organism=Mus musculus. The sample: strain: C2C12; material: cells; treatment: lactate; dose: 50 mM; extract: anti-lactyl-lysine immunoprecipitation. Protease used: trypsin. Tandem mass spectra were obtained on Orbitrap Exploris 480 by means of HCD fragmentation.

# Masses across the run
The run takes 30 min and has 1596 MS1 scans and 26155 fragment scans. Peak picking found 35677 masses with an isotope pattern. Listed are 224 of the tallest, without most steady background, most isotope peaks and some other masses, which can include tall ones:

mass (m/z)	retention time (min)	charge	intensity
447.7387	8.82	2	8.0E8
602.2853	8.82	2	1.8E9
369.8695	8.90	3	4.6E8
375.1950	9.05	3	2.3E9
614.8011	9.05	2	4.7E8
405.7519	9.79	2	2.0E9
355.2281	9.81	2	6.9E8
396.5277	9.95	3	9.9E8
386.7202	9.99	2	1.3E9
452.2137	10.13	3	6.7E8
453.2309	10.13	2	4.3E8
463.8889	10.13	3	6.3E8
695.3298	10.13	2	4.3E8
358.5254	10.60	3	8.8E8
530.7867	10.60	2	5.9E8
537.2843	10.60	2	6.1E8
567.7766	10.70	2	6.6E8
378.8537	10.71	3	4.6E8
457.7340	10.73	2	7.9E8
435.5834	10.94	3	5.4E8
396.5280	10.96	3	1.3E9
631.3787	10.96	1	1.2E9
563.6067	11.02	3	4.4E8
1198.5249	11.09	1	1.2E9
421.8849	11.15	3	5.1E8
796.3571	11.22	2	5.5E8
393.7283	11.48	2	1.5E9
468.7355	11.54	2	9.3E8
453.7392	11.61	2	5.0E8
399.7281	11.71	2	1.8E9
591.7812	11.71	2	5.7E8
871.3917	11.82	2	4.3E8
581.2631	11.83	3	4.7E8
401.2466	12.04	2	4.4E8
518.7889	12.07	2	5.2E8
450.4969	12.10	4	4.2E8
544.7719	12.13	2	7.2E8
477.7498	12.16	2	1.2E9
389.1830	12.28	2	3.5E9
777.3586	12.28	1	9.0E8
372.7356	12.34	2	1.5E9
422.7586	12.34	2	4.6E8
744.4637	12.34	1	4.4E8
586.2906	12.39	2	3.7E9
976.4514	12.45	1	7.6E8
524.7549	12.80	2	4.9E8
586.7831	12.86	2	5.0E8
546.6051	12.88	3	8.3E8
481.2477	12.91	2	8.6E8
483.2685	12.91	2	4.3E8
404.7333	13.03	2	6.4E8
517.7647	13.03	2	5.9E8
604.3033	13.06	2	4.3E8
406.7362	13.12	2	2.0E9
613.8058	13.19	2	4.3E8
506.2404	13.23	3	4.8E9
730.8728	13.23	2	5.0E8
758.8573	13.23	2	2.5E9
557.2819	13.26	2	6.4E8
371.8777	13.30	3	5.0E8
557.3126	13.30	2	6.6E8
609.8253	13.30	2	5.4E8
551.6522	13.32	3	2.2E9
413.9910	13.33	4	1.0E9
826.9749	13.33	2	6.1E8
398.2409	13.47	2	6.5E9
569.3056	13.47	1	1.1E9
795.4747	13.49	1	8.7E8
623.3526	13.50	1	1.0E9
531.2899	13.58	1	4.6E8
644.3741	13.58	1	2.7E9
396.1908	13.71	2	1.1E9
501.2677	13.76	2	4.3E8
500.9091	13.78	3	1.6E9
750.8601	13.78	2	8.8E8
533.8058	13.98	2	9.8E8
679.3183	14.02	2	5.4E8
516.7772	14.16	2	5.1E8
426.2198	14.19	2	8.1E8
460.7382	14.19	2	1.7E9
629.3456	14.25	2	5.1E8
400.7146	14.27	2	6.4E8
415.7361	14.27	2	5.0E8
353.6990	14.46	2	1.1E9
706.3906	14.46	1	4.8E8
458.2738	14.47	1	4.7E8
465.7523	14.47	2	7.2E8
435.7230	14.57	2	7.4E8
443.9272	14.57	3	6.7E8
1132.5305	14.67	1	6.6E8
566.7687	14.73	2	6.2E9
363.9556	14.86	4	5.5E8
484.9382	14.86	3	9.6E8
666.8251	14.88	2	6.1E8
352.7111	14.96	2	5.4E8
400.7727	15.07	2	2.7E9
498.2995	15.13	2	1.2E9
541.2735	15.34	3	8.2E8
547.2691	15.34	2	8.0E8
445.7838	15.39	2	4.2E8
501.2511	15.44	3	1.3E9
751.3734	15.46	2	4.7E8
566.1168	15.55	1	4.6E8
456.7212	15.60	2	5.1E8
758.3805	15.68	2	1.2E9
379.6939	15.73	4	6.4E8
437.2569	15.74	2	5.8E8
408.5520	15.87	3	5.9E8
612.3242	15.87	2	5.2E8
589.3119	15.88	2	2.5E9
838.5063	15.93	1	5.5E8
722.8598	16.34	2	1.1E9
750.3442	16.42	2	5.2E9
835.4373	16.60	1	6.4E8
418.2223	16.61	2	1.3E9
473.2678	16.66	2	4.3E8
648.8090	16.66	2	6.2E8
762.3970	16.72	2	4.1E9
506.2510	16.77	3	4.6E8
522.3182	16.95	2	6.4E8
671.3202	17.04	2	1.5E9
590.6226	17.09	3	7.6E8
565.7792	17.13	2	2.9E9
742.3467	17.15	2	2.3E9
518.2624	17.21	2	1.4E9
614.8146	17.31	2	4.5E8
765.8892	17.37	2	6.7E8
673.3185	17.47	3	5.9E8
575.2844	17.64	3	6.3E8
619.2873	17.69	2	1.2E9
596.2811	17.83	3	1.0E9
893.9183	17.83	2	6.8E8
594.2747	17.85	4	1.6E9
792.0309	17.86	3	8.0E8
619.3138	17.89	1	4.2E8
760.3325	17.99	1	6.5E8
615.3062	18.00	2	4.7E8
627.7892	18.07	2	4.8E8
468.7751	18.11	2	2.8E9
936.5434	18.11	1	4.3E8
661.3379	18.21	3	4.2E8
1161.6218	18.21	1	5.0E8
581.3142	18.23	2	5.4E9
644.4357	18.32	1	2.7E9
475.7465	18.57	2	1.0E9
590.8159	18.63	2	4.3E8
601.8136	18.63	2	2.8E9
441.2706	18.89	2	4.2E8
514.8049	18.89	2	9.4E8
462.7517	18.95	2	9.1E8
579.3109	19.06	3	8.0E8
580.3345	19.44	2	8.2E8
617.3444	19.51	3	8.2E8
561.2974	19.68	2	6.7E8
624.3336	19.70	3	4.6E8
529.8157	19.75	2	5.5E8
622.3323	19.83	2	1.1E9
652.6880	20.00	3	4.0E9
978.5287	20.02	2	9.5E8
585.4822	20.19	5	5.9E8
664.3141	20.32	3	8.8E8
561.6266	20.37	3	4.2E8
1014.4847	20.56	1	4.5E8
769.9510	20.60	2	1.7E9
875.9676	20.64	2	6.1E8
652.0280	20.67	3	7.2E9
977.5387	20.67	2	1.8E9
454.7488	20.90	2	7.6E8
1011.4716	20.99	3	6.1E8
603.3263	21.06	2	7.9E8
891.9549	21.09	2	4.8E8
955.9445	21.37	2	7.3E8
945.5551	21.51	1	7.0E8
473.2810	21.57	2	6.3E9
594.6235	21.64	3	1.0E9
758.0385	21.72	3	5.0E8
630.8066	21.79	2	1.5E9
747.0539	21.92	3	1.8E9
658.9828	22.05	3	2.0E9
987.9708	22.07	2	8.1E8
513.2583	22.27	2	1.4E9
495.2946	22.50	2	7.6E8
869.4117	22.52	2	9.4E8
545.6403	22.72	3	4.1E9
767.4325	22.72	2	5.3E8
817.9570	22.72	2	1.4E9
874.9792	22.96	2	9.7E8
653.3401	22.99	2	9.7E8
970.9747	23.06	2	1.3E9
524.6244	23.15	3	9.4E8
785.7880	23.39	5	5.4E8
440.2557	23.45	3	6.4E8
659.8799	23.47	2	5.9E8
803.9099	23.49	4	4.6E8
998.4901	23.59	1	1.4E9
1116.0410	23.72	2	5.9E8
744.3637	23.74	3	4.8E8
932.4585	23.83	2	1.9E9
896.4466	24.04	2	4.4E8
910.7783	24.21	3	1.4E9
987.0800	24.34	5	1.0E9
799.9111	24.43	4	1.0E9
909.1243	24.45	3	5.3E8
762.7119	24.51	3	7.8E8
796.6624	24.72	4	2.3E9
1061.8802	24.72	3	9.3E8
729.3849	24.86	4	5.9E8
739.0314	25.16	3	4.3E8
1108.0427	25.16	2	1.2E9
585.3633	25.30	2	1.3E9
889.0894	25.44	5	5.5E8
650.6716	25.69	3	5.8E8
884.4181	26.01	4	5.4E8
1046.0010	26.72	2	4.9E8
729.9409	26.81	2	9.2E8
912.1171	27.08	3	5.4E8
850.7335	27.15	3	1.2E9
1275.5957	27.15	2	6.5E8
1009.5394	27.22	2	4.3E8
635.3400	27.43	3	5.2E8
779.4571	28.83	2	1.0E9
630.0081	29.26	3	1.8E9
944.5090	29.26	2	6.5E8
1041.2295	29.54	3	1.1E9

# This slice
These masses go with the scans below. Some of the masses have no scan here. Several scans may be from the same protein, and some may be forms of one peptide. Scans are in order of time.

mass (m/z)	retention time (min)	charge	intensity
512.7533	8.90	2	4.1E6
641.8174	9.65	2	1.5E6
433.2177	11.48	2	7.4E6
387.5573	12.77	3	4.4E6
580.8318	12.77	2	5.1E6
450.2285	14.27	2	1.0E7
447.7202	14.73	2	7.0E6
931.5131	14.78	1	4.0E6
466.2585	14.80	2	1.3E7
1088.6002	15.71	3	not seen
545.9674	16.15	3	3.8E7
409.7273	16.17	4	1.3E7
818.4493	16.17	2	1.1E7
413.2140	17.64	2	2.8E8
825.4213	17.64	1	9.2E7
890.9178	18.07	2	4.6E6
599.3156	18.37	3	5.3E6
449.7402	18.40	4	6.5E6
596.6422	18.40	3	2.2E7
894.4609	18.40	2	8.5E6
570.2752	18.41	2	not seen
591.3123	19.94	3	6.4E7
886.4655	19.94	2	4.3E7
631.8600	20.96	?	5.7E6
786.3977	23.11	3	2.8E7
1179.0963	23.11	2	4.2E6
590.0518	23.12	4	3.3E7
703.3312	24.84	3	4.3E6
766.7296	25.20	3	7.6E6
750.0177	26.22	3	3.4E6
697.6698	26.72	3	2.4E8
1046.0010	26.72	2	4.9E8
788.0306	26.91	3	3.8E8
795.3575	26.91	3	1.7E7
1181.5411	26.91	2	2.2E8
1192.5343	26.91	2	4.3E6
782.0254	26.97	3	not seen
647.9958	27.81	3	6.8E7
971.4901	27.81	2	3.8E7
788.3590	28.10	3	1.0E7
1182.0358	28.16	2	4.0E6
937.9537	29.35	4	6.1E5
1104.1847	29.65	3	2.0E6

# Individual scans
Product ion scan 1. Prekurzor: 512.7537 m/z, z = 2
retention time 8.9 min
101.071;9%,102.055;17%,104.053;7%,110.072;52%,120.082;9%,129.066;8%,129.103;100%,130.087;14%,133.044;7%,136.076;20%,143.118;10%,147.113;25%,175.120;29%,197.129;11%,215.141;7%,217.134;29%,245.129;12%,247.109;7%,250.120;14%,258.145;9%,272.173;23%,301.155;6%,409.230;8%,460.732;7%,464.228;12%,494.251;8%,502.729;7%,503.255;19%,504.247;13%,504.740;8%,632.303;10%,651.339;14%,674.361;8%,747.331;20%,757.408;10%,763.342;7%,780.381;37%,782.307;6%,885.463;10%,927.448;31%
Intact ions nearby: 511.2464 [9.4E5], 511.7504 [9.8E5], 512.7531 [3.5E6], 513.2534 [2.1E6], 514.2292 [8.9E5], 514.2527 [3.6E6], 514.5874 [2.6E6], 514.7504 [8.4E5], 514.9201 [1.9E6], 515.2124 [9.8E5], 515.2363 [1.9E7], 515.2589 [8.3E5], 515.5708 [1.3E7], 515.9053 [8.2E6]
Best match: PFENQHPR
Posterior probability: 0.99
Source protein: Tight junction protein 1 (Tjp1, P39447)
Fragment ions: 110.072 = imm H, 780.381 = y(6), 927.448 = y(7), 217.134 = a(2), 175.120 = y(1), 272.173 = y(2), 102.055 = imm E, 651.339 = y(5), 504.247 = prec-NH3^2+, 245.129 = b(2), 464.228 = y(7)^2+, 120.082 = imm F, 101.071 = imm Q, 409.230 = y(3)

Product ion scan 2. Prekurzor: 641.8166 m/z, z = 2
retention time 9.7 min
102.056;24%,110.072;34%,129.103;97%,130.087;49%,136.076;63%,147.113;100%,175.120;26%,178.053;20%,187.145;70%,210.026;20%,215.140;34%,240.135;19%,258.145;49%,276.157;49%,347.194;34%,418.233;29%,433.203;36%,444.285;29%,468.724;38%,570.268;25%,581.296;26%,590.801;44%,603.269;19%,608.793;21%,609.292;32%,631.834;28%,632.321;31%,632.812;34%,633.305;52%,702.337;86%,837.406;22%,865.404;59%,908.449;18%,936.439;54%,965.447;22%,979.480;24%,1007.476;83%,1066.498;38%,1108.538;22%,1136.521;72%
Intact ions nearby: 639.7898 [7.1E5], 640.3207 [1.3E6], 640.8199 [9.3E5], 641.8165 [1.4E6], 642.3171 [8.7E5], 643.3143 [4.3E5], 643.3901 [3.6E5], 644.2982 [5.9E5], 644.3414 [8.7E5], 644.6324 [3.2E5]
Best match: RC[Carbamidomethyl]SQAVYAAEK
Posterior probability: 0.99
Source protein: Cysteine and glycine-rich protein 1 (Csrp1, P97315)
Fragment ions: 147.113 = y(1), 129.103 = y(1)-H2O, 702.337 = b(6), 1007.476 = b(9), 1136.521 = b(10), 136.076 = imm Y, 865.404 = b(7), 936.439 = b(8), 633.305 = prec-NH3^2+, 276.157 = y(2), 258.145 = y(2)-H2O, 130.087 = y(1)-NH3, 468.724 = b(8)^2+, 433.203 = b(7)^2+, 632.812 = prec-H2O^2+, 347.194 = y(3), 418.233 = y(4), 581.296 = y(5), 979.480 = a(9), 102.056 = imm E, 837.406 = a(7), 603.269 = b(5), 908.449 = a(8)

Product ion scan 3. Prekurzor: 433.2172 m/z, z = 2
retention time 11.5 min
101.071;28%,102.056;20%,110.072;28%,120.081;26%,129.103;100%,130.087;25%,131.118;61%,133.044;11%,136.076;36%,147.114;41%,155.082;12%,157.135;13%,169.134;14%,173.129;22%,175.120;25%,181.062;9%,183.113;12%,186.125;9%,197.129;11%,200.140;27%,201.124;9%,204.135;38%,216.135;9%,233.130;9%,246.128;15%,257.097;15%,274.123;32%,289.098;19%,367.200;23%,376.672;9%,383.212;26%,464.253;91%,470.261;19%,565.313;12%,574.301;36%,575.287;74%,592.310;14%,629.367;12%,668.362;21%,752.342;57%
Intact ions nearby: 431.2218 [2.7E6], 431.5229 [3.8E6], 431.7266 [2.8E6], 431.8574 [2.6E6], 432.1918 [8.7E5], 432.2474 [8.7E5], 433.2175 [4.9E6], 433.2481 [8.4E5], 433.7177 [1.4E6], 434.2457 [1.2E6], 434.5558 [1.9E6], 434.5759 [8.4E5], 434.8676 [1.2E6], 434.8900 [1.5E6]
Best match: LC[Carbamidomethyl]QPYGK
Posterior probability: 0.99
Source protein: RNA-binding motif, single-stranded-interacting protein 1 (Rbms1, Q91W59) (or a close relative)
Fragment ions: 129.103 = y(1)-H2O, 464.253 = y(4), 575.287 = y(5)-NH3, 752.342 = y(6), 147.114 = y(1), 204.135 = y(2), 136.076 = imm Y, 274.123 = b(2), 101.071 = imm Q, 130.087 = y(1)-NH3, 367.200 = y(3), 289.098 = int C[Carbamidomethyl]Q, 246.128 = a(2), 592.310 = y(5), 133.044 = imm C(cam), 376.672 = y(6)^2+, 186.125 = y(2)-H2O

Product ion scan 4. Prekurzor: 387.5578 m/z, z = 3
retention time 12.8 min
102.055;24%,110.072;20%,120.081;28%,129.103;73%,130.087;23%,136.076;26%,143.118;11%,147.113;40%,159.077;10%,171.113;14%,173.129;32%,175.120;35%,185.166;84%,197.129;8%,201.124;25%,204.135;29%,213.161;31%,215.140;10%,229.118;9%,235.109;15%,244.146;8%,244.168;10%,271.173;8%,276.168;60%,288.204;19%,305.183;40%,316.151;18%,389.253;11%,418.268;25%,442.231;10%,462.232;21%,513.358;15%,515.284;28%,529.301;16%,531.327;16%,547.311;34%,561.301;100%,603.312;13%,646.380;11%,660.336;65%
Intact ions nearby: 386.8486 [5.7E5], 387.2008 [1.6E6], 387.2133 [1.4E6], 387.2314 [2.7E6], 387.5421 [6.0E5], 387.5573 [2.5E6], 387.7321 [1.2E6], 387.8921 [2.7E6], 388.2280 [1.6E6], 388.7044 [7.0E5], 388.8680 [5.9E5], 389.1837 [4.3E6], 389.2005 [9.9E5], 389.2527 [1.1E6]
Best match: TKEGVVEITGK
Posterior probability: 0.99
Source protein: Heat shock protein beta-1 (Hspb1, P14602)
Fragment ions: 129.103 = y(1)-H2O, 147.113 = y(1), 305.183 = y(3), 547.311 = y(5), 204.135 = y(2), 515.284 = b(5), 201.124 = y(4)-NH3^2+, 418.268 = y(4), 102.055 = imm E, 130.087 = y(1)-NH3, 529.301 = y(5)-H2O, 646.380 = y(6)

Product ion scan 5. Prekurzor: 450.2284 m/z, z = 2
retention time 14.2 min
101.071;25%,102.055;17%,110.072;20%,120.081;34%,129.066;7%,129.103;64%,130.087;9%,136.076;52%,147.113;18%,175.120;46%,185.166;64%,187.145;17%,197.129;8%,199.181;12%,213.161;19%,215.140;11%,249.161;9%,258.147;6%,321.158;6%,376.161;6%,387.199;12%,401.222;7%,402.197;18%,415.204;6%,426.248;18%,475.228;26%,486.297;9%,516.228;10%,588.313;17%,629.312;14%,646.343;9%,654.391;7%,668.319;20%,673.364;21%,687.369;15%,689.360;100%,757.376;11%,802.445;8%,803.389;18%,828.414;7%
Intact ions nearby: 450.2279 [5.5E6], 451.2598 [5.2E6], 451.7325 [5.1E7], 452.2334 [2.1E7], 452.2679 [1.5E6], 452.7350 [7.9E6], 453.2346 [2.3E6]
Best match: DPSNELPK
Posterior probability: 0.90
Source protein: Antiviral innate immune response receptor RIG-I (Rigi, Q05CC6)
Fragment ions: 129.103 = y(1)-H2O, 147.113 = y(1), 102.055 = imm E, 687.369 = y(6), 486.297 = y(4), 130.087 = y(1)-NH3

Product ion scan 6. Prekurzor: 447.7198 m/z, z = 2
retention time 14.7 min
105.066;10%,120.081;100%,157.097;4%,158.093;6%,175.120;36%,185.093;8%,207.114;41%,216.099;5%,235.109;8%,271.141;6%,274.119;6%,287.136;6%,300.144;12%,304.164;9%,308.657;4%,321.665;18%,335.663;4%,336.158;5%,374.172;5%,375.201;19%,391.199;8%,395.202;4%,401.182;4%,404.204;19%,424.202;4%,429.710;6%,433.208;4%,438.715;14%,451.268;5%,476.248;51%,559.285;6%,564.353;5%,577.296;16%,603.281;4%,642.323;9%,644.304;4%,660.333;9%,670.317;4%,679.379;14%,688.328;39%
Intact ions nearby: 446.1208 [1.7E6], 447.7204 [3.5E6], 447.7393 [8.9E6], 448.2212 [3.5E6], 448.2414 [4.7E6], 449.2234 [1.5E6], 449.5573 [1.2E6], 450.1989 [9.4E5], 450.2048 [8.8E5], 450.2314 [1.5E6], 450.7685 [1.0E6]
Best match: LSQFDER
Posterior probability: 0.55
Fragment ions: 120.081 = imm F, 476.248 = b(4), 175.120 = y(1), 438.715 = prec-H2O^2+, 304.164 = y(2), 287.136 = y(2)-NH3, 158.093 = y(1)-NH3, 216.099 = int SQ, 401.182 = y(3)-H2O

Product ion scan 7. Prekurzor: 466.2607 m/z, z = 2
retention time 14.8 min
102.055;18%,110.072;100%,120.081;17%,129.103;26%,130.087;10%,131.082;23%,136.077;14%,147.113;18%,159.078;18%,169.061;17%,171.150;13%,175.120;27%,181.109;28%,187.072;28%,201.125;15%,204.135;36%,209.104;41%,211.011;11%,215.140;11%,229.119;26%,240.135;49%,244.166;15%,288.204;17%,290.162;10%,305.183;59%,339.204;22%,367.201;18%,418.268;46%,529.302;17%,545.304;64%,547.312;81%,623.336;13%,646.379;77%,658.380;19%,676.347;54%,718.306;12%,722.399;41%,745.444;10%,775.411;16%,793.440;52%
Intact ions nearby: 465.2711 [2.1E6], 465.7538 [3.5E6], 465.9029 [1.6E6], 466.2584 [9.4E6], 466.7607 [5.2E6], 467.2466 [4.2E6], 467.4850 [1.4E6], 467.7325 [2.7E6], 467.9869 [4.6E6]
Compared with scan 4, this peptide measures about 229.14 Da lighter. Recurring here: scan 4's y(1), y(2), y(3), y(4), y(5) and y(6).
Best match: EGVVEITGK
Posterior probability: 0.99
Source protein: Heat shock protein beta-1 (Hspb1, P14602)
Fragment ions: 547.312 = y(5), 646.379 = y(6), 305.183 = y(3), 418.268 = y(4), 204.135 = y(2), 187.072 = b(2), 129.103 = y(1)-H2O, 102.055 = a(1), 147.113 = y(1), 159.078 = a(2), 367.201 = b(4)-H2O, 529.302 = y(5)-H2O, 169.061 = b(2)-H2O, 201.125 = y(4)-NH3^2+, 130.087 = y(1)-NH3, 745.444 = y(7)

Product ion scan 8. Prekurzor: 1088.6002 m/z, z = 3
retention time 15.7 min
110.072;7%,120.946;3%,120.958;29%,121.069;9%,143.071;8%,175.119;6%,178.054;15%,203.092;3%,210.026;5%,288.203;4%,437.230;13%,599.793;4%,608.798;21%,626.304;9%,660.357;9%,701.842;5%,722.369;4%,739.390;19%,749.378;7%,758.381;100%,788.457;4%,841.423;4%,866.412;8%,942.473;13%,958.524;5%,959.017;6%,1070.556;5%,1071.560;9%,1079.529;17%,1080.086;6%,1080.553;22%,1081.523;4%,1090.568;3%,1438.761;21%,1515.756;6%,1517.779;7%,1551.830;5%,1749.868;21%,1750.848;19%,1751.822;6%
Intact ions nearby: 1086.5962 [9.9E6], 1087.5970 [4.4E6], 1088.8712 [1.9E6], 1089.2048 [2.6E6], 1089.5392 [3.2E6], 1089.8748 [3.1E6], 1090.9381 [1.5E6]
Best match: FNHNLLPSETVHKPELSSKTPTSPKTLMK at M+2
Posterior probability: 0.60
Source protein: Tight junction protein 1 (Tjp1, P39447), if the peptide is right
Fragment ions: 739.390 = b(6), 626.304 = b(5), 1071.560 = b(19)-NH3^2+, 1517.779 = b(13), 110.072 = imm H, 1080.086 = b(19)^2+, 722.369 = b(6)-NH3

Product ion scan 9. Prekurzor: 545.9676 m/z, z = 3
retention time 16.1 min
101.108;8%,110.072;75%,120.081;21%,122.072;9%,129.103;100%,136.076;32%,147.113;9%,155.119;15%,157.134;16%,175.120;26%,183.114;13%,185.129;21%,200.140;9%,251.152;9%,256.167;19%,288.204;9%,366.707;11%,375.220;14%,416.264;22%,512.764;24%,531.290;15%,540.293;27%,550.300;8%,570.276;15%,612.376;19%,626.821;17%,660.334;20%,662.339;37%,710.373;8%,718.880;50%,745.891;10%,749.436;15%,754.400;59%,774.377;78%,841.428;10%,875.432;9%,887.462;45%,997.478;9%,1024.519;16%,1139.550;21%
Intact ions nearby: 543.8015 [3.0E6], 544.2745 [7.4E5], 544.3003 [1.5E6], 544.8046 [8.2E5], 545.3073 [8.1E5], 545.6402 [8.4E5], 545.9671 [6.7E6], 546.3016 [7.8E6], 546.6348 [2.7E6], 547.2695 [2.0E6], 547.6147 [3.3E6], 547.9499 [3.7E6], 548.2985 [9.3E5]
Best match: KALAIDHLNEDQLR
Posterior probability: 0.99
Source protein: Troponin T, cardiac muscle (Tnnt2, P50752)
Fragment ions: 774.377 = y(6), 110.072 = imm H, 754.400 = y(13)^2+, 718.880 = y(12)^2+, 887.462 = y(7), 662.339 = y(11)^2+, 540.293 = prec-NH3^3+, 175.120 = y(1), 512.764 = y(8)^2+, 416.264 = y(3), 1139.550 = y(9), 185.129 = int AL, 660.334 = y(5), 612.376 = b(6), 256.167 = int ALA, 626.821 = y(10)^2+, 1024.519 = y(8), 157.134 = int AL-CO, 570.276 = y(9)^2+, 531.290 = y(4), 749.436 = b(7), 375.220 = b(7)^2+, 183.114 = b(2)-NH3, 366.707 = b(7)-NH3^2+, 745.891 = y(13)-NH3^2+, 200.140 = b(2), 288.204 = y(2), 251.152 = int HL, 710.373 = y(12)-NH3^2+, 101.108 = a(1)

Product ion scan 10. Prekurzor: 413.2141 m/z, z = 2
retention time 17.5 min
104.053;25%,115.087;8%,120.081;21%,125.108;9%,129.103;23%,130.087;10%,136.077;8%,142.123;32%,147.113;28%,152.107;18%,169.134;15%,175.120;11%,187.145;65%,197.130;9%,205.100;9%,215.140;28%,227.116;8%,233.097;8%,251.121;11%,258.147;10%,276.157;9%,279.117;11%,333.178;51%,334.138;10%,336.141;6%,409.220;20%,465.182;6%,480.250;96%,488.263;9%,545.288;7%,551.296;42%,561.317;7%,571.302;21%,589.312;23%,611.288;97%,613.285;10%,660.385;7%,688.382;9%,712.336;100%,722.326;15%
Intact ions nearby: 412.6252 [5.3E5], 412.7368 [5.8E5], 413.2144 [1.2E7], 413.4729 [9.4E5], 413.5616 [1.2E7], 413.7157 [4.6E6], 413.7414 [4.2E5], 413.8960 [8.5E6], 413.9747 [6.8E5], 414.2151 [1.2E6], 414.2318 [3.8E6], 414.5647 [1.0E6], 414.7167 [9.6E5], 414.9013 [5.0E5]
Best match: LTGFMEK
Posterior probability: 0.90
Source protein: StAR-related lipid transfer protein 8 (Stard8, Q8K031)
Fragment ions: 712.336 = y(6), 611.288 = y(5), 187.145 = a(2), 147.113 = y(1), 215.140 = b(2), 104.053 = imm M, 129.103 = y(1)-H2O, 120.081 = imm F, 251.121 = int FM-CO, 279.117 = int FM, 258.147 = y(2)-H2O, 130.087 = y(1)-NH3, 276.157 = y(2), 197.130 = b(2)-H2O, 336.141 = int GFM, 465.182 = int GFME

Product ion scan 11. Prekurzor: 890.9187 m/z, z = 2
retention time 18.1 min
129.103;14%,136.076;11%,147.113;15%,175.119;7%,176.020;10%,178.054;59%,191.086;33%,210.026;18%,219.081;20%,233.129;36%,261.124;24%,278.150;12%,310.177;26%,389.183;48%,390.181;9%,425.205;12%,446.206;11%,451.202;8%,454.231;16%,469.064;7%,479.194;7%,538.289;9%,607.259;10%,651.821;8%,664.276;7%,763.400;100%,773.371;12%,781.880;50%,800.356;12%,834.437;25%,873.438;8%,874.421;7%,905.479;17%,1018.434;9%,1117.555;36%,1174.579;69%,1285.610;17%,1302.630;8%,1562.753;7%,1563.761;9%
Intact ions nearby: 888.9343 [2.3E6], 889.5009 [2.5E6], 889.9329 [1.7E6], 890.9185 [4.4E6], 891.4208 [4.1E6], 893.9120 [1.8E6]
Best match: M[Oxidation]APYQGPDAAPGALDYK
Posterior probability: 0.99
Source protein: Alpha-actinin-4 (Actn4, P57780)
Fragment ions: 763.400 = y(7), 1174.579 = y(12), 781.880 = y(15)^2+, 389.183 = int PYQ, 1117.555 = y(11), 233.129 = int PY-CO, 191.086 = a(2), 310.177 = y(2), 834.437 = y(8), 261.124 = int PY, 219.081 = b(2), 905.479 = y(9), 1285.610 = y(13)-NH3, 454.231 = int PGALD, 147.113 = y(1), 129.103 = y(1)-H2O, 773.371 = y(15)-NH3^2+, 425.205 = y(3), 136.076 = imm Y, 446.206 = int PYQG, 607.259 = b(5), 1563.761 = y(15) 13C, 1018.434 = b(10), 538.289 = y(4), 1302.630 = y(13), 651.821 = y(13)^2+, 451.202 = a(4), 1562.753 = y(15), 479.194 = b(4), 664.276 = b(6)

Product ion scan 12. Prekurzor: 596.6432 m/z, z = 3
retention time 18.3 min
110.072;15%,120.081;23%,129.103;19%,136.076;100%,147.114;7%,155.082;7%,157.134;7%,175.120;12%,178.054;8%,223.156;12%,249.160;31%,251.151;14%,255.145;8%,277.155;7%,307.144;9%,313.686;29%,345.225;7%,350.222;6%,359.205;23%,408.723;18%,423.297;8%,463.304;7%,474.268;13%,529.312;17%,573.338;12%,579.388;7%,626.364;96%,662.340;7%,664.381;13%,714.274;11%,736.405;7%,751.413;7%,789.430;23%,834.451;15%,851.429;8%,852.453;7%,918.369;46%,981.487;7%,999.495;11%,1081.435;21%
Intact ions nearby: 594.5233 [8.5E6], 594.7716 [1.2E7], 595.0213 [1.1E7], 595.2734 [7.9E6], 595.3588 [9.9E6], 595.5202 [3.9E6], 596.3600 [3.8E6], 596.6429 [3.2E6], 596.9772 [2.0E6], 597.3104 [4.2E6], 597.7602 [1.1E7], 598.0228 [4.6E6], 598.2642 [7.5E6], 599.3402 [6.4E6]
Best match: HIVLSGGSTM[Oxidation]YPGLPSR
Posterior probability: 0.99
Source protein: Actin-related protein 2 (Actr2, P61161)
Fragment ions: 136.076 = imm Y, 626.364 = y(6), 313.686 = y(6)^2+, 789.430 = y(7), 359.205 = y(3), 529.312 = y(5), 834.451 = b(9)-H2O, 110.072 = imm H, 251.151 = b(2), 664.381 = b(7), 175.120 = y(1), 223.156 = a(2), 999.495 = b(10), 155.082 = int PG, 981.487 = b(10)-H2O, 852.453 = b(9), 463.304 = b(4), 751.413 = b(8), 350.222 = b(3)
Likely interfering peptide: NKDQGTYEDYVEGLR [z=3] - 345.225 = y(3), 474.268 = y(4), 573.338 = y(5), 736.405 = y(6), 851.429 = y(7)

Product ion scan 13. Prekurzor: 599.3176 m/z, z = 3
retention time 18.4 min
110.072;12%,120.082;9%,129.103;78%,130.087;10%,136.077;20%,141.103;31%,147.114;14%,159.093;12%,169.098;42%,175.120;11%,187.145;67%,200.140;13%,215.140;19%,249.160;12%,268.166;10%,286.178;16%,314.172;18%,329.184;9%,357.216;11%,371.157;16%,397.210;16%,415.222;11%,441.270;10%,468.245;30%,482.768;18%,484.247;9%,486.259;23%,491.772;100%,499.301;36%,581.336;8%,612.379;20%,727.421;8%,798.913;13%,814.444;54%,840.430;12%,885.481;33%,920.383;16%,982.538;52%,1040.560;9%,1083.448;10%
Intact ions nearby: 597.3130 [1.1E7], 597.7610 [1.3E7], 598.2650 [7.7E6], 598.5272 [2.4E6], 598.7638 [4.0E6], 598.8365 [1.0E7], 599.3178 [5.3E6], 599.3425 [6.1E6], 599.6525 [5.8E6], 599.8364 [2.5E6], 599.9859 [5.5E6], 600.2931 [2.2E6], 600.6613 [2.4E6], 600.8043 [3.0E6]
Best match: AKELWQSIHNLEAEK
Posterior probability: 0.90
Source protein: Troponin T, cardiac muscle (Tnnt2, P50752)
Fragment ions: 129.103 = y(1)-H2O, 147.114 = y(1), 798.913 = y(13)^2+, 200.140 = b(2), 159.093 = imm W, 110.072 = imm H, 840.430 = y(7), 130.087 = y(1)-NH3, 329.184 = b(3)

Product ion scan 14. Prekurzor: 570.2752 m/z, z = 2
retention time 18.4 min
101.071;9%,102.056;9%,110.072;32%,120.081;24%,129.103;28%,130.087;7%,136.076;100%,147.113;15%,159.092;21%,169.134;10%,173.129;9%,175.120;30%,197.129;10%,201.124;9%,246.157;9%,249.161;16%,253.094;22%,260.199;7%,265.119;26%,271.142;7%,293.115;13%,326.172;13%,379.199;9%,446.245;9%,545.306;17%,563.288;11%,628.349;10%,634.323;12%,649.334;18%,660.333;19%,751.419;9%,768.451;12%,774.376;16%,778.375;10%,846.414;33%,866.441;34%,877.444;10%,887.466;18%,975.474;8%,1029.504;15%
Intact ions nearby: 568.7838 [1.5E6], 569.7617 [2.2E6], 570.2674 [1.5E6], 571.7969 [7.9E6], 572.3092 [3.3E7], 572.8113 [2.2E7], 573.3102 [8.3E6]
Compared with scan 9, this peptide measures about 496.35 Da lighter. The peaks in common include scan 9's y(1), y(5), y(6) and y(7). Shifted by that mass: that scan's b(7) to 253.094 (b(2) here).
Best match: DHLNEDQLR
Posterior probability: 0.98
Source protein: Troponin T, cardiac muscle (Tnnt2, P50752)
Fragment ions: 110.072 = imm H, 175.120 = y(1), 253.094 = b(2), 660.333 = y(5), 887.466 = y(7), 774.376 = y(6), 102.056 = imm E, 101.071 = imm Q

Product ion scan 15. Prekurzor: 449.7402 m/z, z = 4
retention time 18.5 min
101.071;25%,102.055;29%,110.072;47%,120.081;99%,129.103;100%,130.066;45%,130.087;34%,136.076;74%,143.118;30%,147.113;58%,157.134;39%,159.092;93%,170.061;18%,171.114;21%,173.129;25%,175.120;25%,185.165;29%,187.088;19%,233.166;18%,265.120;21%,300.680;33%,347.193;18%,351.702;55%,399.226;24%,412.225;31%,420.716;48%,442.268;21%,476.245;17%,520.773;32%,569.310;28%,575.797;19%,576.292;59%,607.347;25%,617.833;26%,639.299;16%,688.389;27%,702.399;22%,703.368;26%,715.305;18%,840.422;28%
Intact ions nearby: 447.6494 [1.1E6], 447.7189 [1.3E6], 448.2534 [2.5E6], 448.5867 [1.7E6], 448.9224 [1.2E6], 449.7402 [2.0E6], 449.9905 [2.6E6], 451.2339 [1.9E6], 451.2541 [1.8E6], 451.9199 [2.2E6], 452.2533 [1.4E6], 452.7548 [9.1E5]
Best match: AKELWQSIHNLEAEK
Posterior probability: 0.90
Source protein: Troponin T, cardiac muscle (Tnnt2, P50752)
Fragment ions: 129.103 = y(1)-H2O, 159.092 = imm W, 576.292 = y(10)-NH3^2+, 147.113 = y(1), 420.716 = y(7)^2+, 110.072 = imm H, 130.087 = y(1)-NH3, 520.773 = y(9)^2+, 102.055 = imm E, 840.422 = y(7), 703.368 = y(6), 101.071 = imm Q, 442.268 = b(4), 575.797 = y(10)-H2O^2+, 347.193 = y(3)

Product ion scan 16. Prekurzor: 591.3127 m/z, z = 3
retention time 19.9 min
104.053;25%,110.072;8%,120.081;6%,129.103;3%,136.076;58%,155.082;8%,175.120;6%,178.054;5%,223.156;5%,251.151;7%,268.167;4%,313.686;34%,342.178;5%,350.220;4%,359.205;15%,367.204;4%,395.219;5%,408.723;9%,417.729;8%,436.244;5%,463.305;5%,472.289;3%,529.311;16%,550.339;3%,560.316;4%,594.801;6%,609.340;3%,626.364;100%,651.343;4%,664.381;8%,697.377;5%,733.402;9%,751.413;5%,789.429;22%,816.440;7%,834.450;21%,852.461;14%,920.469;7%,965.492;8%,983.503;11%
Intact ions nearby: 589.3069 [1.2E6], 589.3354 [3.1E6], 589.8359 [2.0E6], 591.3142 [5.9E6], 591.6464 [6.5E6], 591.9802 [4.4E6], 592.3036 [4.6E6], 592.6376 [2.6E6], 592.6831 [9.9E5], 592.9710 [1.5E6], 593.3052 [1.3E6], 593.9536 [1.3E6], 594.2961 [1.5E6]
Against scan 12, the neutral mass is about 15.99 Da lighter. Shared peaks include scan 12's b(8), b(9), y(1), y(3), y(5), y(6), y(6)^2+ and y(7). Shifted by that mass: scan 12's b(10) to 983.503.
Best match: HIVLSGGSTMYPGLPSR
Posterior probability: 0.99
Source protein: Actin-related protein 2 (Actr2, P61161)
Fragment ions: 626.364 = y(6), 136.076 = imm Y, 313.686 = y(6)^2+, 104.053 = imm M, 789.429 = y(7), 834.450 = b(9)-H2O, 529.311 = y(5), 359.205 = y(3), 852.461 = b(9), 983.503 = b(10), 733.402 = b(8)-H2O, 664.381 = b(7), 155.082 = int PG, 965.492 = b(10)-H2O, 417.729 = b(9)-H2O^2+, 110.072 = imm H, 251.151 = b(2), 920.469 = y(8), 175.120 = y(1), 342.178 = y(3)-NH3, 463.305 = b(4), 395.219 = y(7)^2+, 223.156 = a(2), 751.413 = b(8), 350.220 = b(3), 268.167 = int PGL, 367.204 = b(8)-H2O^2+, 472.289 = y(4), 609.340 = y(6)-NH3, 550.339 = b(5)

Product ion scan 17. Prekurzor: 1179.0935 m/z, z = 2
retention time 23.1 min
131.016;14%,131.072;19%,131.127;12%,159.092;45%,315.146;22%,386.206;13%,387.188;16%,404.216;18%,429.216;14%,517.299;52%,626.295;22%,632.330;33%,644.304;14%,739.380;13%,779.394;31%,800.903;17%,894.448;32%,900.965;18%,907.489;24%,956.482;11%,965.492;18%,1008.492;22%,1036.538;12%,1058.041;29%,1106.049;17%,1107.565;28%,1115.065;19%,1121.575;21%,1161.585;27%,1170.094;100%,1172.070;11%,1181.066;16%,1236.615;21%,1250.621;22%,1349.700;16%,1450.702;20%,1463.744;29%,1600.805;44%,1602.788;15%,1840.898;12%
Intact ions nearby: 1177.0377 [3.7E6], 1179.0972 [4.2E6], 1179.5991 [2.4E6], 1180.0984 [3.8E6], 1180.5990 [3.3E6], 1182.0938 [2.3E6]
Best match: ELWQSIHNLEAEKFDLQEK
Posterior probability: 0.99
Source protein: Troponin T, cardiac muscle (Tnnt2, P50752)
Fragment ions: 1170.094 = prec-H2O^2+, 517.299 = y(4), 159.092 = imm W, 1600.805 = y(13), 632.330 = y(5), 894.448 = b(7), 779.394 = y(6), 1058.041 = y(17)^2+, 1463.744 = y(12), 1107.565 = y(9), 907.489 = y(7), 315.146 = int WQ, 1250.621 = b(10), 626.295 = b(5)-H2O, 1008.492 = b(8), 1121.575 = b(9), 1236.615 = y(10), 1450.702 = b(12), 404.216 = y(3), 900.965 = y(15)^2+, 800.903 = y(13)^2+, 1106.049 = b(18)^2+, 1349.700 = y(11), 387.188 = y(3)-NH3, 644.304 = b(5), 429.216 = b(3), 739.380 = b(6)-H2O, 386.206 = y(3)-H2O, 1036.538 = y(8), 1840.898 = b(15), 956.482 = y(16)-NH3^2+

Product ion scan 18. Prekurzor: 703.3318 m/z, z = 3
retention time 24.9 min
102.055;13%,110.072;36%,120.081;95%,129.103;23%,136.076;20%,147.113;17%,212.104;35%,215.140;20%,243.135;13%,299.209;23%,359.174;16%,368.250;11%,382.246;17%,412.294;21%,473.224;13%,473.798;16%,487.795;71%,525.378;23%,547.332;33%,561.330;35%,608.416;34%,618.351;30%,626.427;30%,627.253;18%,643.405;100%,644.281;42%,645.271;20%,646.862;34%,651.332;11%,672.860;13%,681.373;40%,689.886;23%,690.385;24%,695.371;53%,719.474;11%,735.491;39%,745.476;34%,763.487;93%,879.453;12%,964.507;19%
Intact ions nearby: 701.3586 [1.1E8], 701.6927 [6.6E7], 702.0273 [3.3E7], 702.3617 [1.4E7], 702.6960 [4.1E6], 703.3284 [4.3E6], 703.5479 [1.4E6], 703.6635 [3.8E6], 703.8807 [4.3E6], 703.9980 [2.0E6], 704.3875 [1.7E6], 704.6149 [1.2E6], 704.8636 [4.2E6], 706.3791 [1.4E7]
Best match: none found

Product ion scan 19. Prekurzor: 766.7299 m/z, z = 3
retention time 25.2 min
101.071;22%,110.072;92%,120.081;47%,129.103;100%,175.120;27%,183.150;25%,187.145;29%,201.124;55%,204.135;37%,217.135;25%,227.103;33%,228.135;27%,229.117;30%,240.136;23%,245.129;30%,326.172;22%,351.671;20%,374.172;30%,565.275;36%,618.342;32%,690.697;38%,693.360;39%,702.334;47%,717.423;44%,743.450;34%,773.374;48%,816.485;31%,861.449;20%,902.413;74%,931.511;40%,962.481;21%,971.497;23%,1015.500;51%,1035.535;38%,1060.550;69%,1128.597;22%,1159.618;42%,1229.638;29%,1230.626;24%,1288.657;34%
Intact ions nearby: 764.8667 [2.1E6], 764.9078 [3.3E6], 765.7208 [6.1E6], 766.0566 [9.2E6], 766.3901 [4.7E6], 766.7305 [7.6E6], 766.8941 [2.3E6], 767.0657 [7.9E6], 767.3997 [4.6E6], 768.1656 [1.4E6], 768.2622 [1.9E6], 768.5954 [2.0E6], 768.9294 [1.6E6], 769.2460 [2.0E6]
Best match: VEKDLNELQTLIEAHFENR
Posterior probability: 0.99
Source protein: Troponin T, cardiac muscle (Tnnt2, P50752)
Fragment ions: 110.072 = imm H, 902.413 = y(7), 201.124 = a(2), 1015.500 = y(8), 773.374 = y(6), 120.081 = imm F, 702.334 = y(5), 1035.535 = y(17)^2+, 690.697 = y(17)^3+, 565.275 = y(4), 229.117 = b(2), 1229.638 = y(10), 228.135 = int LN, 175.120 = y(1), 971.497 = y(16)^2+, 1128.597 = y(9), 101.071 = imm Q, 962.481 = y(16)-H2O^2+, 351.671 = y(5)^2+

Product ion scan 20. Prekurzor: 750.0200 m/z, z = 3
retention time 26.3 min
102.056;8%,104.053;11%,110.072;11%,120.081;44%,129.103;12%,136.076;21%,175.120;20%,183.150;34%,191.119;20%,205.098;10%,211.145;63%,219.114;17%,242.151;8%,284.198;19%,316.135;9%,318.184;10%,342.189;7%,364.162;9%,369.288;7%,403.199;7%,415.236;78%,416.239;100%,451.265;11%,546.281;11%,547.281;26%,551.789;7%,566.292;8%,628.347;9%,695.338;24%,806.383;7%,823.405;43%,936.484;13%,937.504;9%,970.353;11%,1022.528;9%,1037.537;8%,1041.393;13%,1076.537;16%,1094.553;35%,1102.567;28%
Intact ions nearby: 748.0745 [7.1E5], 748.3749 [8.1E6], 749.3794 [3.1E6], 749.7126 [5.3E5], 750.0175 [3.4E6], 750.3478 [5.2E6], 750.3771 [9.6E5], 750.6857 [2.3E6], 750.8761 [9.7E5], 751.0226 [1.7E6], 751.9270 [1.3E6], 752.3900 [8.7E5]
Best match: AFAC[Carbamidomethyl]FDEEAIGTIQEDYLR
Posterior probability: 0.90
Source protein: a variant or close relative of Myosin regulatory light chain 12B (Myl12b, Q3THE2)
Fragment ions: 120.081 = imm F, 823.405 = y(6), 1094.553 = y(9), 695.338 = y(5), 136.076 = imm Y, 175.120 = y(1), 191.119 = a(2), 219.114 = b(2), 1076.537 = y(9)-H2O, 1041.393 = b(9), 936.484 = y(7), 970.353 = b(8), 451.265 = y(3), 1037.537 = y(8), 566.292 = y(4), 102.056 = imm E, 242.151 = int AIG, 403.199 = y(6)-H2O^2+, 806.383 = y(6)-NH3

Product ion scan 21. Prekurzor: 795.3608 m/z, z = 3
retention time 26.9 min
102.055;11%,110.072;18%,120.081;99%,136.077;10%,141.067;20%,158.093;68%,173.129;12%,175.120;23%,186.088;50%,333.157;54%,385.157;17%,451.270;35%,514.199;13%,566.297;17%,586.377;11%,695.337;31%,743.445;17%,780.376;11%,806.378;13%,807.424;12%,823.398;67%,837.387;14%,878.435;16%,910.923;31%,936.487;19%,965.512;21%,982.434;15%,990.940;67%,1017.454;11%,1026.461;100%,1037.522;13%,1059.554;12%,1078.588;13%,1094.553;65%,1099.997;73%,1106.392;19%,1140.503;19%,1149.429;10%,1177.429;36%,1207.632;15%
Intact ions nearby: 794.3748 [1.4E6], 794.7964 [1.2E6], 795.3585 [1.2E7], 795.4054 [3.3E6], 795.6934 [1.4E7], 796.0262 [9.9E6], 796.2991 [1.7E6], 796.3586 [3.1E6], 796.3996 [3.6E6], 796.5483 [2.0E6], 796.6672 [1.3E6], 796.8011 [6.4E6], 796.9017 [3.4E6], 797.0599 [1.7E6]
Against scan 20, this peptide measures about 136.02 Da heavier. The peaks in common include scan 20's y(1), y(3), y(4), y(5), y(6), y(7), y(8) and y(9). Moved by the same mass: scan 20's b(8) to 1106.392 (b(9) here), b(9) to 1177.429 (b(10) here).
Best match: NAFAC[Carbamidomethyl]FDEEAIGTIQEDYLR plus a sodium ion in place of a proton (+21.982 Da), site not determined
Posterior probability: 0.90
Source protein: a variant or close relative of Myosin regulatory light chain 12B (Myl12b, Q3THE2)
Fragment ions: 1026.461 = y(17)^2+, 120.081 = imm F, 1099.997 = y(18)^2+, 158.093 = a(2), 823.398 = y(6), 990.940 = y(16)^2+, 1094.553 = y(9), 333.157 = b(3), 186.088 = b(2), 1177.429 = b(10), 451.270 = y(3), 695.337 = y(5), 910.923 = y(15)^2+, 175.120 = y(1), 936.487 = y(7), 1106.392 = b(9), 566.297 = y(4), 982.434 = y(16)-NH3^2+, 1207.632 = y(10), 837.387 = y(14)^2+, 1037.522 = y(8), 806.378 = y(6)-NH3, 102.055 = imm E, 1017.454 = y(17)-H2O^2+, 1149.429 = a(10), 136.077 = imm Y

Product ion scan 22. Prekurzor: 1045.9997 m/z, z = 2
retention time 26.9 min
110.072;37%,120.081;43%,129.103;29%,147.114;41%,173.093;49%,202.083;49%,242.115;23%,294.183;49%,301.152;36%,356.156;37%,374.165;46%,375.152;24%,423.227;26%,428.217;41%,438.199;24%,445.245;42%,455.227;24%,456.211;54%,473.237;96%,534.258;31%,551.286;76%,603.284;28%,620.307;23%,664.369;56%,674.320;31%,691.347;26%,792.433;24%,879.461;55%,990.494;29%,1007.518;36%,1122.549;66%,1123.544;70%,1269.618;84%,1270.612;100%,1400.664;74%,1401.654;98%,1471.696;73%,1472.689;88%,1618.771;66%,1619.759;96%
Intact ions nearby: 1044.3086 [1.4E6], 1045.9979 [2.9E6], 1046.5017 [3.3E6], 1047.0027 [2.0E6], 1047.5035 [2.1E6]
Best match: ATSNVFAMFDQSQIQEFK
Posterior probability: 0.99
Source protein: Myosin regulatory light chain 12B (Myl12b, Q3THE2) (or a close relative)
Fragment ions: 1270.612 = y(10) 13C, 473.237 = b(5), 1472.689 = y(12) 13C, 1269.618 = y(10), 551.286 = y(4), 1400.664 = y(11), 1471.696 = y(12), 1123.544 = y(9) 13C, 1122.549 = y(9), 1618.771 = y(13), 664.369 = y(5), 879.461 = y(7), 456.211 = b(5)-NH3, 294.183 = y(2), 202.083 = int SN, 173.093 = b(2), 374.165 = b(4), 120.081 = imm F, 445.245 = a(5), 147.114 = y(1), 356.156 = b(4)-H2O, 1007.518 = y(8), 301.152 = int SNV, 534.258 = y(4)-NH3, 674.320 = b(7)-NH3, 990.494 = y(8)-NH3, 129.103 = y(1)-H2O, 603.284 = b(6)-NH3, 691.347 = b(7), 423.227 = y(3), 455.227 = b(5)-H2O, 792.433 = y(6), 620.307 = b(6), 242.115 = b(3)-H2O

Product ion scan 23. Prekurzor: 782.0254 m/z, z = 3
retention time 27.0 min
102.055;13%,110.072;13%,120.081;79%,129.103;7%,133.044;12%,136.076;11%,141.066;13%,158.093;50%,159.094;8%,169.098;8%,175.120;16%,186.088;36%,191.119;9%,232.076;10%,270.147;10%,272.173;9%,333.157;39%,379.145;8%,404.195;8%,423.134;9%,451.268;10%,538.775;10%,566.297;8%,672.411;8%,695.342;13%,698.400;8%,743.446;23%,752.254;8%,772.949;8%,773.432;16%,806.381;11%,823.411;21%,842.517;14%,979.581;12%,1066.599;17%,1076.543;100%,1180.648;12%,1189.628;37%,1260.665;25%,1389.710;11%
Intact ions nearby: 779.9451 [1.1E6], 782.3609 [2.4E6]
Against scan 21, this peptide measures about 40.01 Da lighter. Shared peaks include that scan's b(2), b(3), y(1), y(3), y(4) and y(5).
Best match: NAFAC[Carbamidomethyl]FDEEAIGT[Dehydrated]IQEDYLR
Posterior probability: 0.85
Source protein: a variant or close relative of Myosin regulatory light chain 12B (Myl12b, Q3THE2)
Fragment ions: 1076.543 = y(9), 120.081 = imm F, 158.093 = a(2), 333.157 = b(3), 1189.628 = y(10), 186.088 = b(2), 1260.665 = y(11), 175.120 = y(1), 102.055 = imm E, 141.066 = int GT[Dehydrated], 695.342 = y(5), 133.044 = imm C(cam), 136.076 = imm Y, 1389.710 = y(12), 538.775 = y(9)^2+, 232.076 = int AC[Carbamidomethyl], 451.268 = y(3), 423.134 = int C[Carbamidomethyl]FD, 379.145 = int FAC[Carbamidomethyl], 404.195 = b(4), 566.297 = y(4)

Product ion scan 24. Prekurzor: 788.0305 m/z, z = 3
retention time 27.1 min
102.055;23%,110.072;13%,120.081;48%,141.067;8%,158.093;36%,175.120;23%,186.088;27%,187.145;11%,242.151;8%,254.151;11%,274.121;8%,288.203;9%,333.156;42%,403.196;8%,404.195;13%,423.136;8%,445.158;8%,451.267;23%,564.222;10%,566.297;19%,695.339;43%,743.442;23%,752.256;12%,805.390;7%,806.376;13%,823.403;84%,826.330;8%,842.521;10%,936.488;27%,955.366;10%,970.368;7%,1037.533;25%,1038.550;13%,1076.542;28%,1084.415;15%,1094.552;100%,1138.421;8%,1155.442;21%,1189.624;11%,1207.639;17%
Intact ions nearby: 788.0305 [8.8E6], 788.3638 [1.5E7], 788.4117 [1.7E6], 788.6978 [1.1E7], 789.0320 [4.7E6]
Relative to scan 23, the neutral mass is about 18.02 Da heavier. Shared peaks include scan 23's b(2), b(3), b(4), y(1), y(3), y(4) and y(5). Moved by the same mass: scan 23's y(9) to 1094.552, y(10) to 1207.639.
Best match: NAFAC[Carbamidomethyl]FDEEAIGTIQEDYLR
Posterior probability: 0.99
Source protein: a variant or close relative of Myosin regulatory light chain 12B (Myl12b, Q3THE2)
Fragment ions: 1094.552 = y(9), 823.403 = y(6), 120.081 = imm F, 695.339 = y(5), 333.156 = b(3), 158.093 = a(2), 1076.542 = y(9)-H2O, 186.088 = b(2), 936.488 = y(7), 1037.533 = y(8), 451.267 = y(3), 175.120 = y(1), 102.055 = imm E, 1155.442 = b(10), 566.297 = y(4), 1207.639 = y(10), 1084.415 = b(9), 806.376 = y(6)-NH3, 404.195 = b(4), 1189.624 = y(10)-H2O, 564.222 = b(5), 955.366 = b(8), 288.203 = y(2), 423.136 = int C[Carbamidomethyl]FD, 403.196 = y(6)-H2O^2+, 242.151 = int IQ, 1138.421 = b(10)-NH3, 445.158 = int DEEA, 826.330 = b(7), 805.390 = y(6)-H2O

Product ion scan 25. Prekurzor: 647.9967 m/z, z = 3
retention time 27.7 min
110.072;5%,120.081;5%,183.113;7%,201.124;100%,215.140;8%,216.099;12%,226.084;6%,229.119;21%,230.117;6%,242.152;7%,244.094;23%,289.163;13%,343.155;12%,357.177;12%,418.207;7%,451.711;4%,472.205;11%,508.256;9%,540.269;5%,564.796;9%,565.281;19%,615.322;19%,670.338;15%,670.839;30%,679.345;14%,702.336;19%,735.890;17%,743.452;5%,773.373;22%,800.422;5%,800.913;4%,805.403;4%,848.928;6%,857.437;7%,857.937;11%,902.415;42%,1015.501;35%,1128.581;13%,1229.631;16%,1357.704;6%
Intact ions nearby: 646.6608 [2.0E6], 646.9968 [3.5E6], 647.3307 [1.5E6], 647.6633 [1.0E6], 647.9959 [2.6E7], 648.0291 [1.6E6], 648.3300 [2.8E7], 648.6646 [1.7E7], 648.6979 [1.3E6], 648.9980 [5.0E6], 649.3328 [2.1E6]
Against scan 19, the neutral mass is about 356.20 Da lighter. Recurring here: scan 19's y(4), y(5), y(6), y(7), y(8), y(9) and y(10). Shifted by that mass, divided by the ion's charge: that scan's y(17)^2+ to 857.437 (y(14)^2+ here).
Best match: DLNELQTLIEAHFENR
Posterior probability: 0.99
Source protein: Troponin T, cardiac muscle (Tnnt2, P50752)
Fragment ions: 201.124 = a(2), 902.415 = y(7), 1015.501 = y(8), 670.839 = y(11)-NH3^2+, 244.094 = int NE, 773.373 = y(6), 229.119 = b(2), 565.281 = y(4), 615.322 = y(10)^2+, 702.336 = y(5), 735.890 = y(12)^2+, 1229.631 = y(10), 670.338 = y(11)-H2O^2+, 679.345 = y(11)^2+, 1128.581 = y(9), 289.163 = y(2), 357.177 = int LNE, 216.099 = int NE-CO, 472.205 = b(4), 857.937 = y(14)^2+ 13C, 564.796 = y(9)^2+, 508.256 = y(8)^2+, 215.140 = int TL, 242.152 = int LQ, 418.207 = y(3), 857.437 = y(14)^2+, 848.928 = y(14)-NH3^2+, 226.084 = int NE-H2O, 1357.704 = y(11), 230.117 = int QT, 110.072 = imm H, 120.081 = imm F, 800.422 = y(13)^2+, 451.711 = y(7)^2+

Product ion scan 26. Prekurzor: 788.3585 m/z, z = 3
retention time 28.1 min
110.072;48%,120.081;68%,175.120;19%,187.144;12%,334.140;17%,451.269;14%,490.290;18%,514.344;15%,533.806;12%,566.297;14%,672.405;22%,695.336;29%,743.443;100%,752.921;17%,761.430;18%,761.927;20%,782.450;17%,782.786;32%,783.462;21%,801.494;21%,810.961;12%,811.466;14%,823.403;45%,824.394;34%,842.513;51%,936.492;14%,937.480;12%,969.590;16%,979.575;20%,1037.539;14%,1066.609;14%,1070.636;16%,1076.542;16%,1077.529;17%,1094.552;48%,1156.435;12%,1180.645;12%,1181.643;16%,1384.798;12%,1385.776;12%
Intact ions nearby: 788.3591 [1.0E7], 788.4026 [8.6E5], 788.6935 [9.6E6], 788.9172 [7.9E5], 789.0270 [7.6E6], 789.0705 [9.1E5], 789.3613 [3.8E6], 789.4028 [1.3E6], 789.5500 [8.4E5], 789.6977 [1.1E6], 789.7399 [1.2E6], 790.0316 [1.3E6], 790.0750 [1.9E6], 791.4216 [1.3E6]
Against scan 24, this peptide measures about 0.98 Da heavier. The peaks in common include scan 24's y(1), y(3), y(4), y(5), y(6), y(7), y(8) and y(9). Moved by the same mass: scan 24's b(3) to 334.140, b(10) to 1156.435.
Best match: N[Deamidated]AFAC[Carbamidomethyl]FDEEAIGTIQEDYLR
Posterior probability: 0.95
Source protein: a variant or close relative of Myosin regulatory light chain 12B (Myl12b, Q3THE2)
Fragment ions: 120.081 = imm F, 1094.552 = y(9), 823.403 = y(6), 695.336 = y(5), 175.120 = y(1), 1077.529 = y(9)-NH3, 334.140 = b(3), 1076.542 = y(9)-H2O, 936.492 = y(7), 566.297 = y(4), 451.269 = y(3), 1037.539 = y(8), 1156.435 = b(10)

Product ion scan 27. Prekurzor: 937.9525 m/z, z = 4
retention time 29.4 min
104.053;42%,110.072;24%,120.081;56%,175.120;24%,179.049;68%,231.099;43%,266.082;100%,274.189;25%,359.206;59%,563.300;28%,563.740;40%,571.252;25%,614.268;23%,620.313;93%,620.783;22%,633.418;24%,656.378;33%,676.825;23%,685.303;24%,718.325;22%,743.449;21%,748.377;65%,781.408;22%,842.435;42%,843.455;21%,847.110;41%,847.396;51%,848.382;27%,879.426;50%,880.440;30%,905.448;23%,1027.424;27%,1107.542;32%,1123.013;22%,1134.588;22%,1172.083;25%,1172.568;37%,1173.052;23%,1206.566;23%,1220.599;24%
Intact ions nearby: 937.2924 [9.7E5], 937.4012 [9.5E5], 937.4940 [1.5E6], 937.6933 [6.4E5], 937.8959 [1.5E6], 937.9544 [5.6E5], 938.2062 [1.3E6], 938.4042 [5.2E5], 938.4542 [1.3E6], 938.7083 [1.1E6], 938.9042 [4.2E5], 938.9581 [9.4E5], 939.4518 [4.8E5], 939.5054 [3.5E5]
Best match: MTSHHFEGAQILSQLQC[Carbamidomethyl]SGMVSVLDLMQGGFPSR
Posterior probability: 0.90
Source protein: Unconventional myosin-VI (Myo6, Q64331)
Fragment ions: 620.313 = y(6), 748.377 = y(7), 359.206 = y(3), 120.081 = imm F, 879.426 = y(8), 104.053 = imm M, 563.740 = b(10)^2+, 1107.542 = y(10), 563.300 = y(5), 1220.599 = y(11), 175.120 = y(1), 110.072 = imm H, 1206.566 = y(33)^3+, 676.825 = b(12)^2+

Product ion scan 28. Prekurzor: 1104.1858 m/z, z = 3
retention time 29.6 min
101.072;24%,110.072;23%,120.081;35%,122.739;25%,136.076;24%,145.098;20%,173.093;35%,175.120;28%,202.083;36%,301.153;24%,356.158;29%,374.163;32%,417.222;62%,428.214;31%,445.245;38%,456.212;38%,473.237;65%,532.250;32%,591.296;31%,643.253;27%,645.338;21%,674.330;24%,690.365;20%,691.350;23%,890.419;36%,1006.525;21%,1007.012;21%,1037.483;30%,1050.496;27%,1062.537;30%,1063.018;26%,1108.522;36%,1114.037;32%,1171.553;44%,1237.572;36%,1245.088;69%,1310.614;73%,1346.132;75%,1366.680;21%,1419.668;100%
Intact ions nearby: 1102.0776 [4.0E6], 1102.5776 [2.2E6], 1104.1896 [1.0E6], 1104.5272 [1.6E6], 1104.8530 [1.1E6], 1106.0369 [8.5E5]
Best match: ATSNVFAMFDQSQ[Deamidated]IQEFKEAFNMIDQNR
Posterior probability: 0.35
Could also be: ATSNVFAMFDQSQIQ[Deamidated]EFKEAFNMIDQNR [0.30]; ATSNVFAMFDQ[Deamidated]SQIQEFKEAFNMIDQNR [0.30]
Source protein: Myosin regulatory light chain 12B (Myl12b, Q3THE2) (or a close relative)
Fragment ions for the leading candidate: 1419.668 = y(23)^2+, 1346.132 = y(22)^2+, 1310.614 = y(21)^2+, 1245.088 = y(20)^2+, 473.237 = b(5), 417.222 = y(3), 1171.553 = y(19)^2+, 456.212 = b(5)-NH3, 445.245 = a(5), 202.083 = int SN, 890.419 = y(7), 1108.522 = y(9), 1237.572 = y(10), 120.081 = imm F, 173.093 = b(2), 374.163 = b(4), 532.250 = y(4), 1114.037 = y(18)^2+, 1037.483 = y(8), 356.158 = b(4)-H2O, 175.120 = y(1), 674.330 = y(11)-H2O^2+, 301.153 = int SNV, 101.072 = imm Q, 691.350 = b(7), 645.338 = y(5), 145.098 = a(2)

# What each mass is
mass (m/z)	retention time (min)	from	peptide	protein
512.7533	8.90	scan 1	PFENQHPR	Tjp1
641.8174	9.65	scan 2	RC[Carbamidomethyl]SQAVYAAEK	Csrp1
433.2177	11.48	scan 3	LC[Carbamidomethyl]QPYGK	Rbms1 (or a close relative)
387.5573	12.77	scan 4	TKEGVVEITGK	Hspb1
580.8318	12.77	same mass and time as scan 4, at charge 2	TKEGVVEITGK	Hspb1
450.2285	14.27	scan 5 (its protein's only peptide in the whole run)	DPSNELPK	Rigi (rests on one peptide)
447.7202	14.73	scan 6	LSQFDER (uncertain)	-
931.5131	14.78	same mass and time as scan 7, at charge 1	EGVVEITGK	Hspb1
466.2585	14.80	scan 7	EGVVEITGK	Hspb1
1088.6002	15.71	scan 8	FNHNLLPSETVHKPELSSKTPTSPKTLMK at M+2 (uncertain)	Tjp1, if the peptide is right
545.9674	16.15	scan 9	KALAIDHLNEDQLR	Tnnt2
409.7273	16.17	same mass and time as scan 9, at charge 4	KALAIDHLNEDQLR	Tnnt2
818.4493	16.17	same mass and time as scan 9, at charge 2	KALAIDHLNEDQLR	Tnnt2
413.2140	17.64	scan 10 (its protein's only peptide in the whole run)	LTGFMEK	Stard8 (rests on one peptide)
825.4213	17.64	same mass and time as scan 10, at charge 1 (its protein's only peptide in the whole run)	LTGFMEK	Stard8 (rests on one peptide)
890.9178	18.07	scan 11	M[Oxidation]APYQGPDAAPGALDYK	Actn4
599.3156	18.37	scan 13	AKELWQSIHNLEAEK	Tnnt2
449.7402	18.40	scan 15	AKELWQSIHNLEAEK	Tnnt2
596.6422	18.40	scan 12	HIVLSGGSTM[Oxidation]YPGLPSR	Actr2
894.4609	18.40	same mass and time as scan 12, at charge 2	HIVLSGGSTM[Oxidation]YPGLPSR	Actr2
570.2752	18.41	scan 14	DHLNEDQLR	Tnnt2
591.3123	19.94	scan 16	HIVLSGGSTMYPGLPSR	Actr2
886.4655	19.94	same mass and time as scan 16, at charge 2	HIVLSGGSTMYPGLPSR	Actr2
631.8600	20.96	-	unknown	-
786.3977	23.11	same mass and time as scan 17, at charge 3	ELWQSIHNLEAEKFDLQEK	Tnnt2
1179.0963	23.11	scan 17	ELWQSIHNLEAEKFDLQEK	Tnnt2
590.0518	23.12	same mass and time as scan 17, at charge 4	ELWQSIHNLEAEKFDLQEK	Tnnt2
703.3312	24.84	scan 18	unknown	-
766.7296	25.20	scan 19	VEKDLNELQTLIEAHFENR	Tnnt2
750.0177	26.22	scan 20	AFAC[Carbamidomethyl]FDEEAIGTIQEDYLR	a variant or close relative of Myl12b
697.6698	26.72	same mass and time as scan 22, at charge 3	ATSNVFAMFDQSQIQEFK	Myl12b (or a close relative)
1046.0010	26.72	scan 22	ATSNVFAMFDQSQIQEFK	Myl12b (or a close relative)
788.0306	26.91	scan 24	NAFAC[Carbamidomethyl]FDEEAIGTIQEDYLR	a variant or close relative of Myl12b
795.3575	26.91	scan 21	NAFAC[Carbamidomethyl]FDEEAIGTIQEDYLR and a sodium ion in place of a proton (+21.982 Da), position not fixed by the fragments	a variant or close relative of Myl12b
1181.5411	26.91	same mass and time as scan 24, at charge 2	NAFAC[Carbamidomethyl]FDEEAIGTIQEDYLR	a variant or close relative of Myl12b
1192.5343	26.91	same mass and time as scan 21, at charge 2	NAFAC[Carbamidomethyl]FDEEAIGTIQEDYLR with a sodium ion in place of a proton (+21.982 Da) (unlocalised)	a variant or close relative of Myl12b
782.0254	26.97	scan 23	NAFAC[Carbamidomethyl]FDEEAIGT[Dehydrated]IQEDYLR	a variant or close relative of Myl12b
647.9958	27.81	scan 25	DLNELQTLIEAHFENR	Tnnt2
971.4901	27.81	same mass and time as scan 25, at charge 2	DLNELQTLIEAHFENR	Tnnt2
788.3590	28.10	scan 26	N[Deamidated]AFAC[Carbamidomethyl]FDEEAIGTIQEDYLR	a variant or close relative of Myl12b
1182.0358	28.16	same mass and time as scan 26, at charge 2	N[Deamidated]AFAC[Carbamidomethyl]FDEEAIGTIQEDYLR	a variant or close relative of Myl12b
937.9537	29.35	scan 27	MTSHHFEGAQILSQLQC[Carbamidomethyl]SGMVSVLDLMQGGFPSR	Myo6
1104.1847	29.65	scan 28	ATSNVFAMFDQSQ[Deamidated]IQEFKEAFNMIDQNR (site uncertain)	Myl12b (or a close relative)

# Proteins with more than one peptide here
- Scans 4 and 7: 2 peptides of Heat shock protein beta-1 (Hspb1, P14602). These scans cover residues 117-127 of its 209 residues.
- Scans 9, 13, 14, 15, 17, 19 and 25: 6 peptides of Troponin T, cardiac muscle (Tnnt2, P50752). These scans cover residues 108-126, 230-243 and 246-266 of its 301 residues.
- Scans 20, 21, 22, 23, 24, 26 and 28: 4 peptides of Myosin regulatory light chain 12B (Myl12b, Q3THE2) or of its close relatives.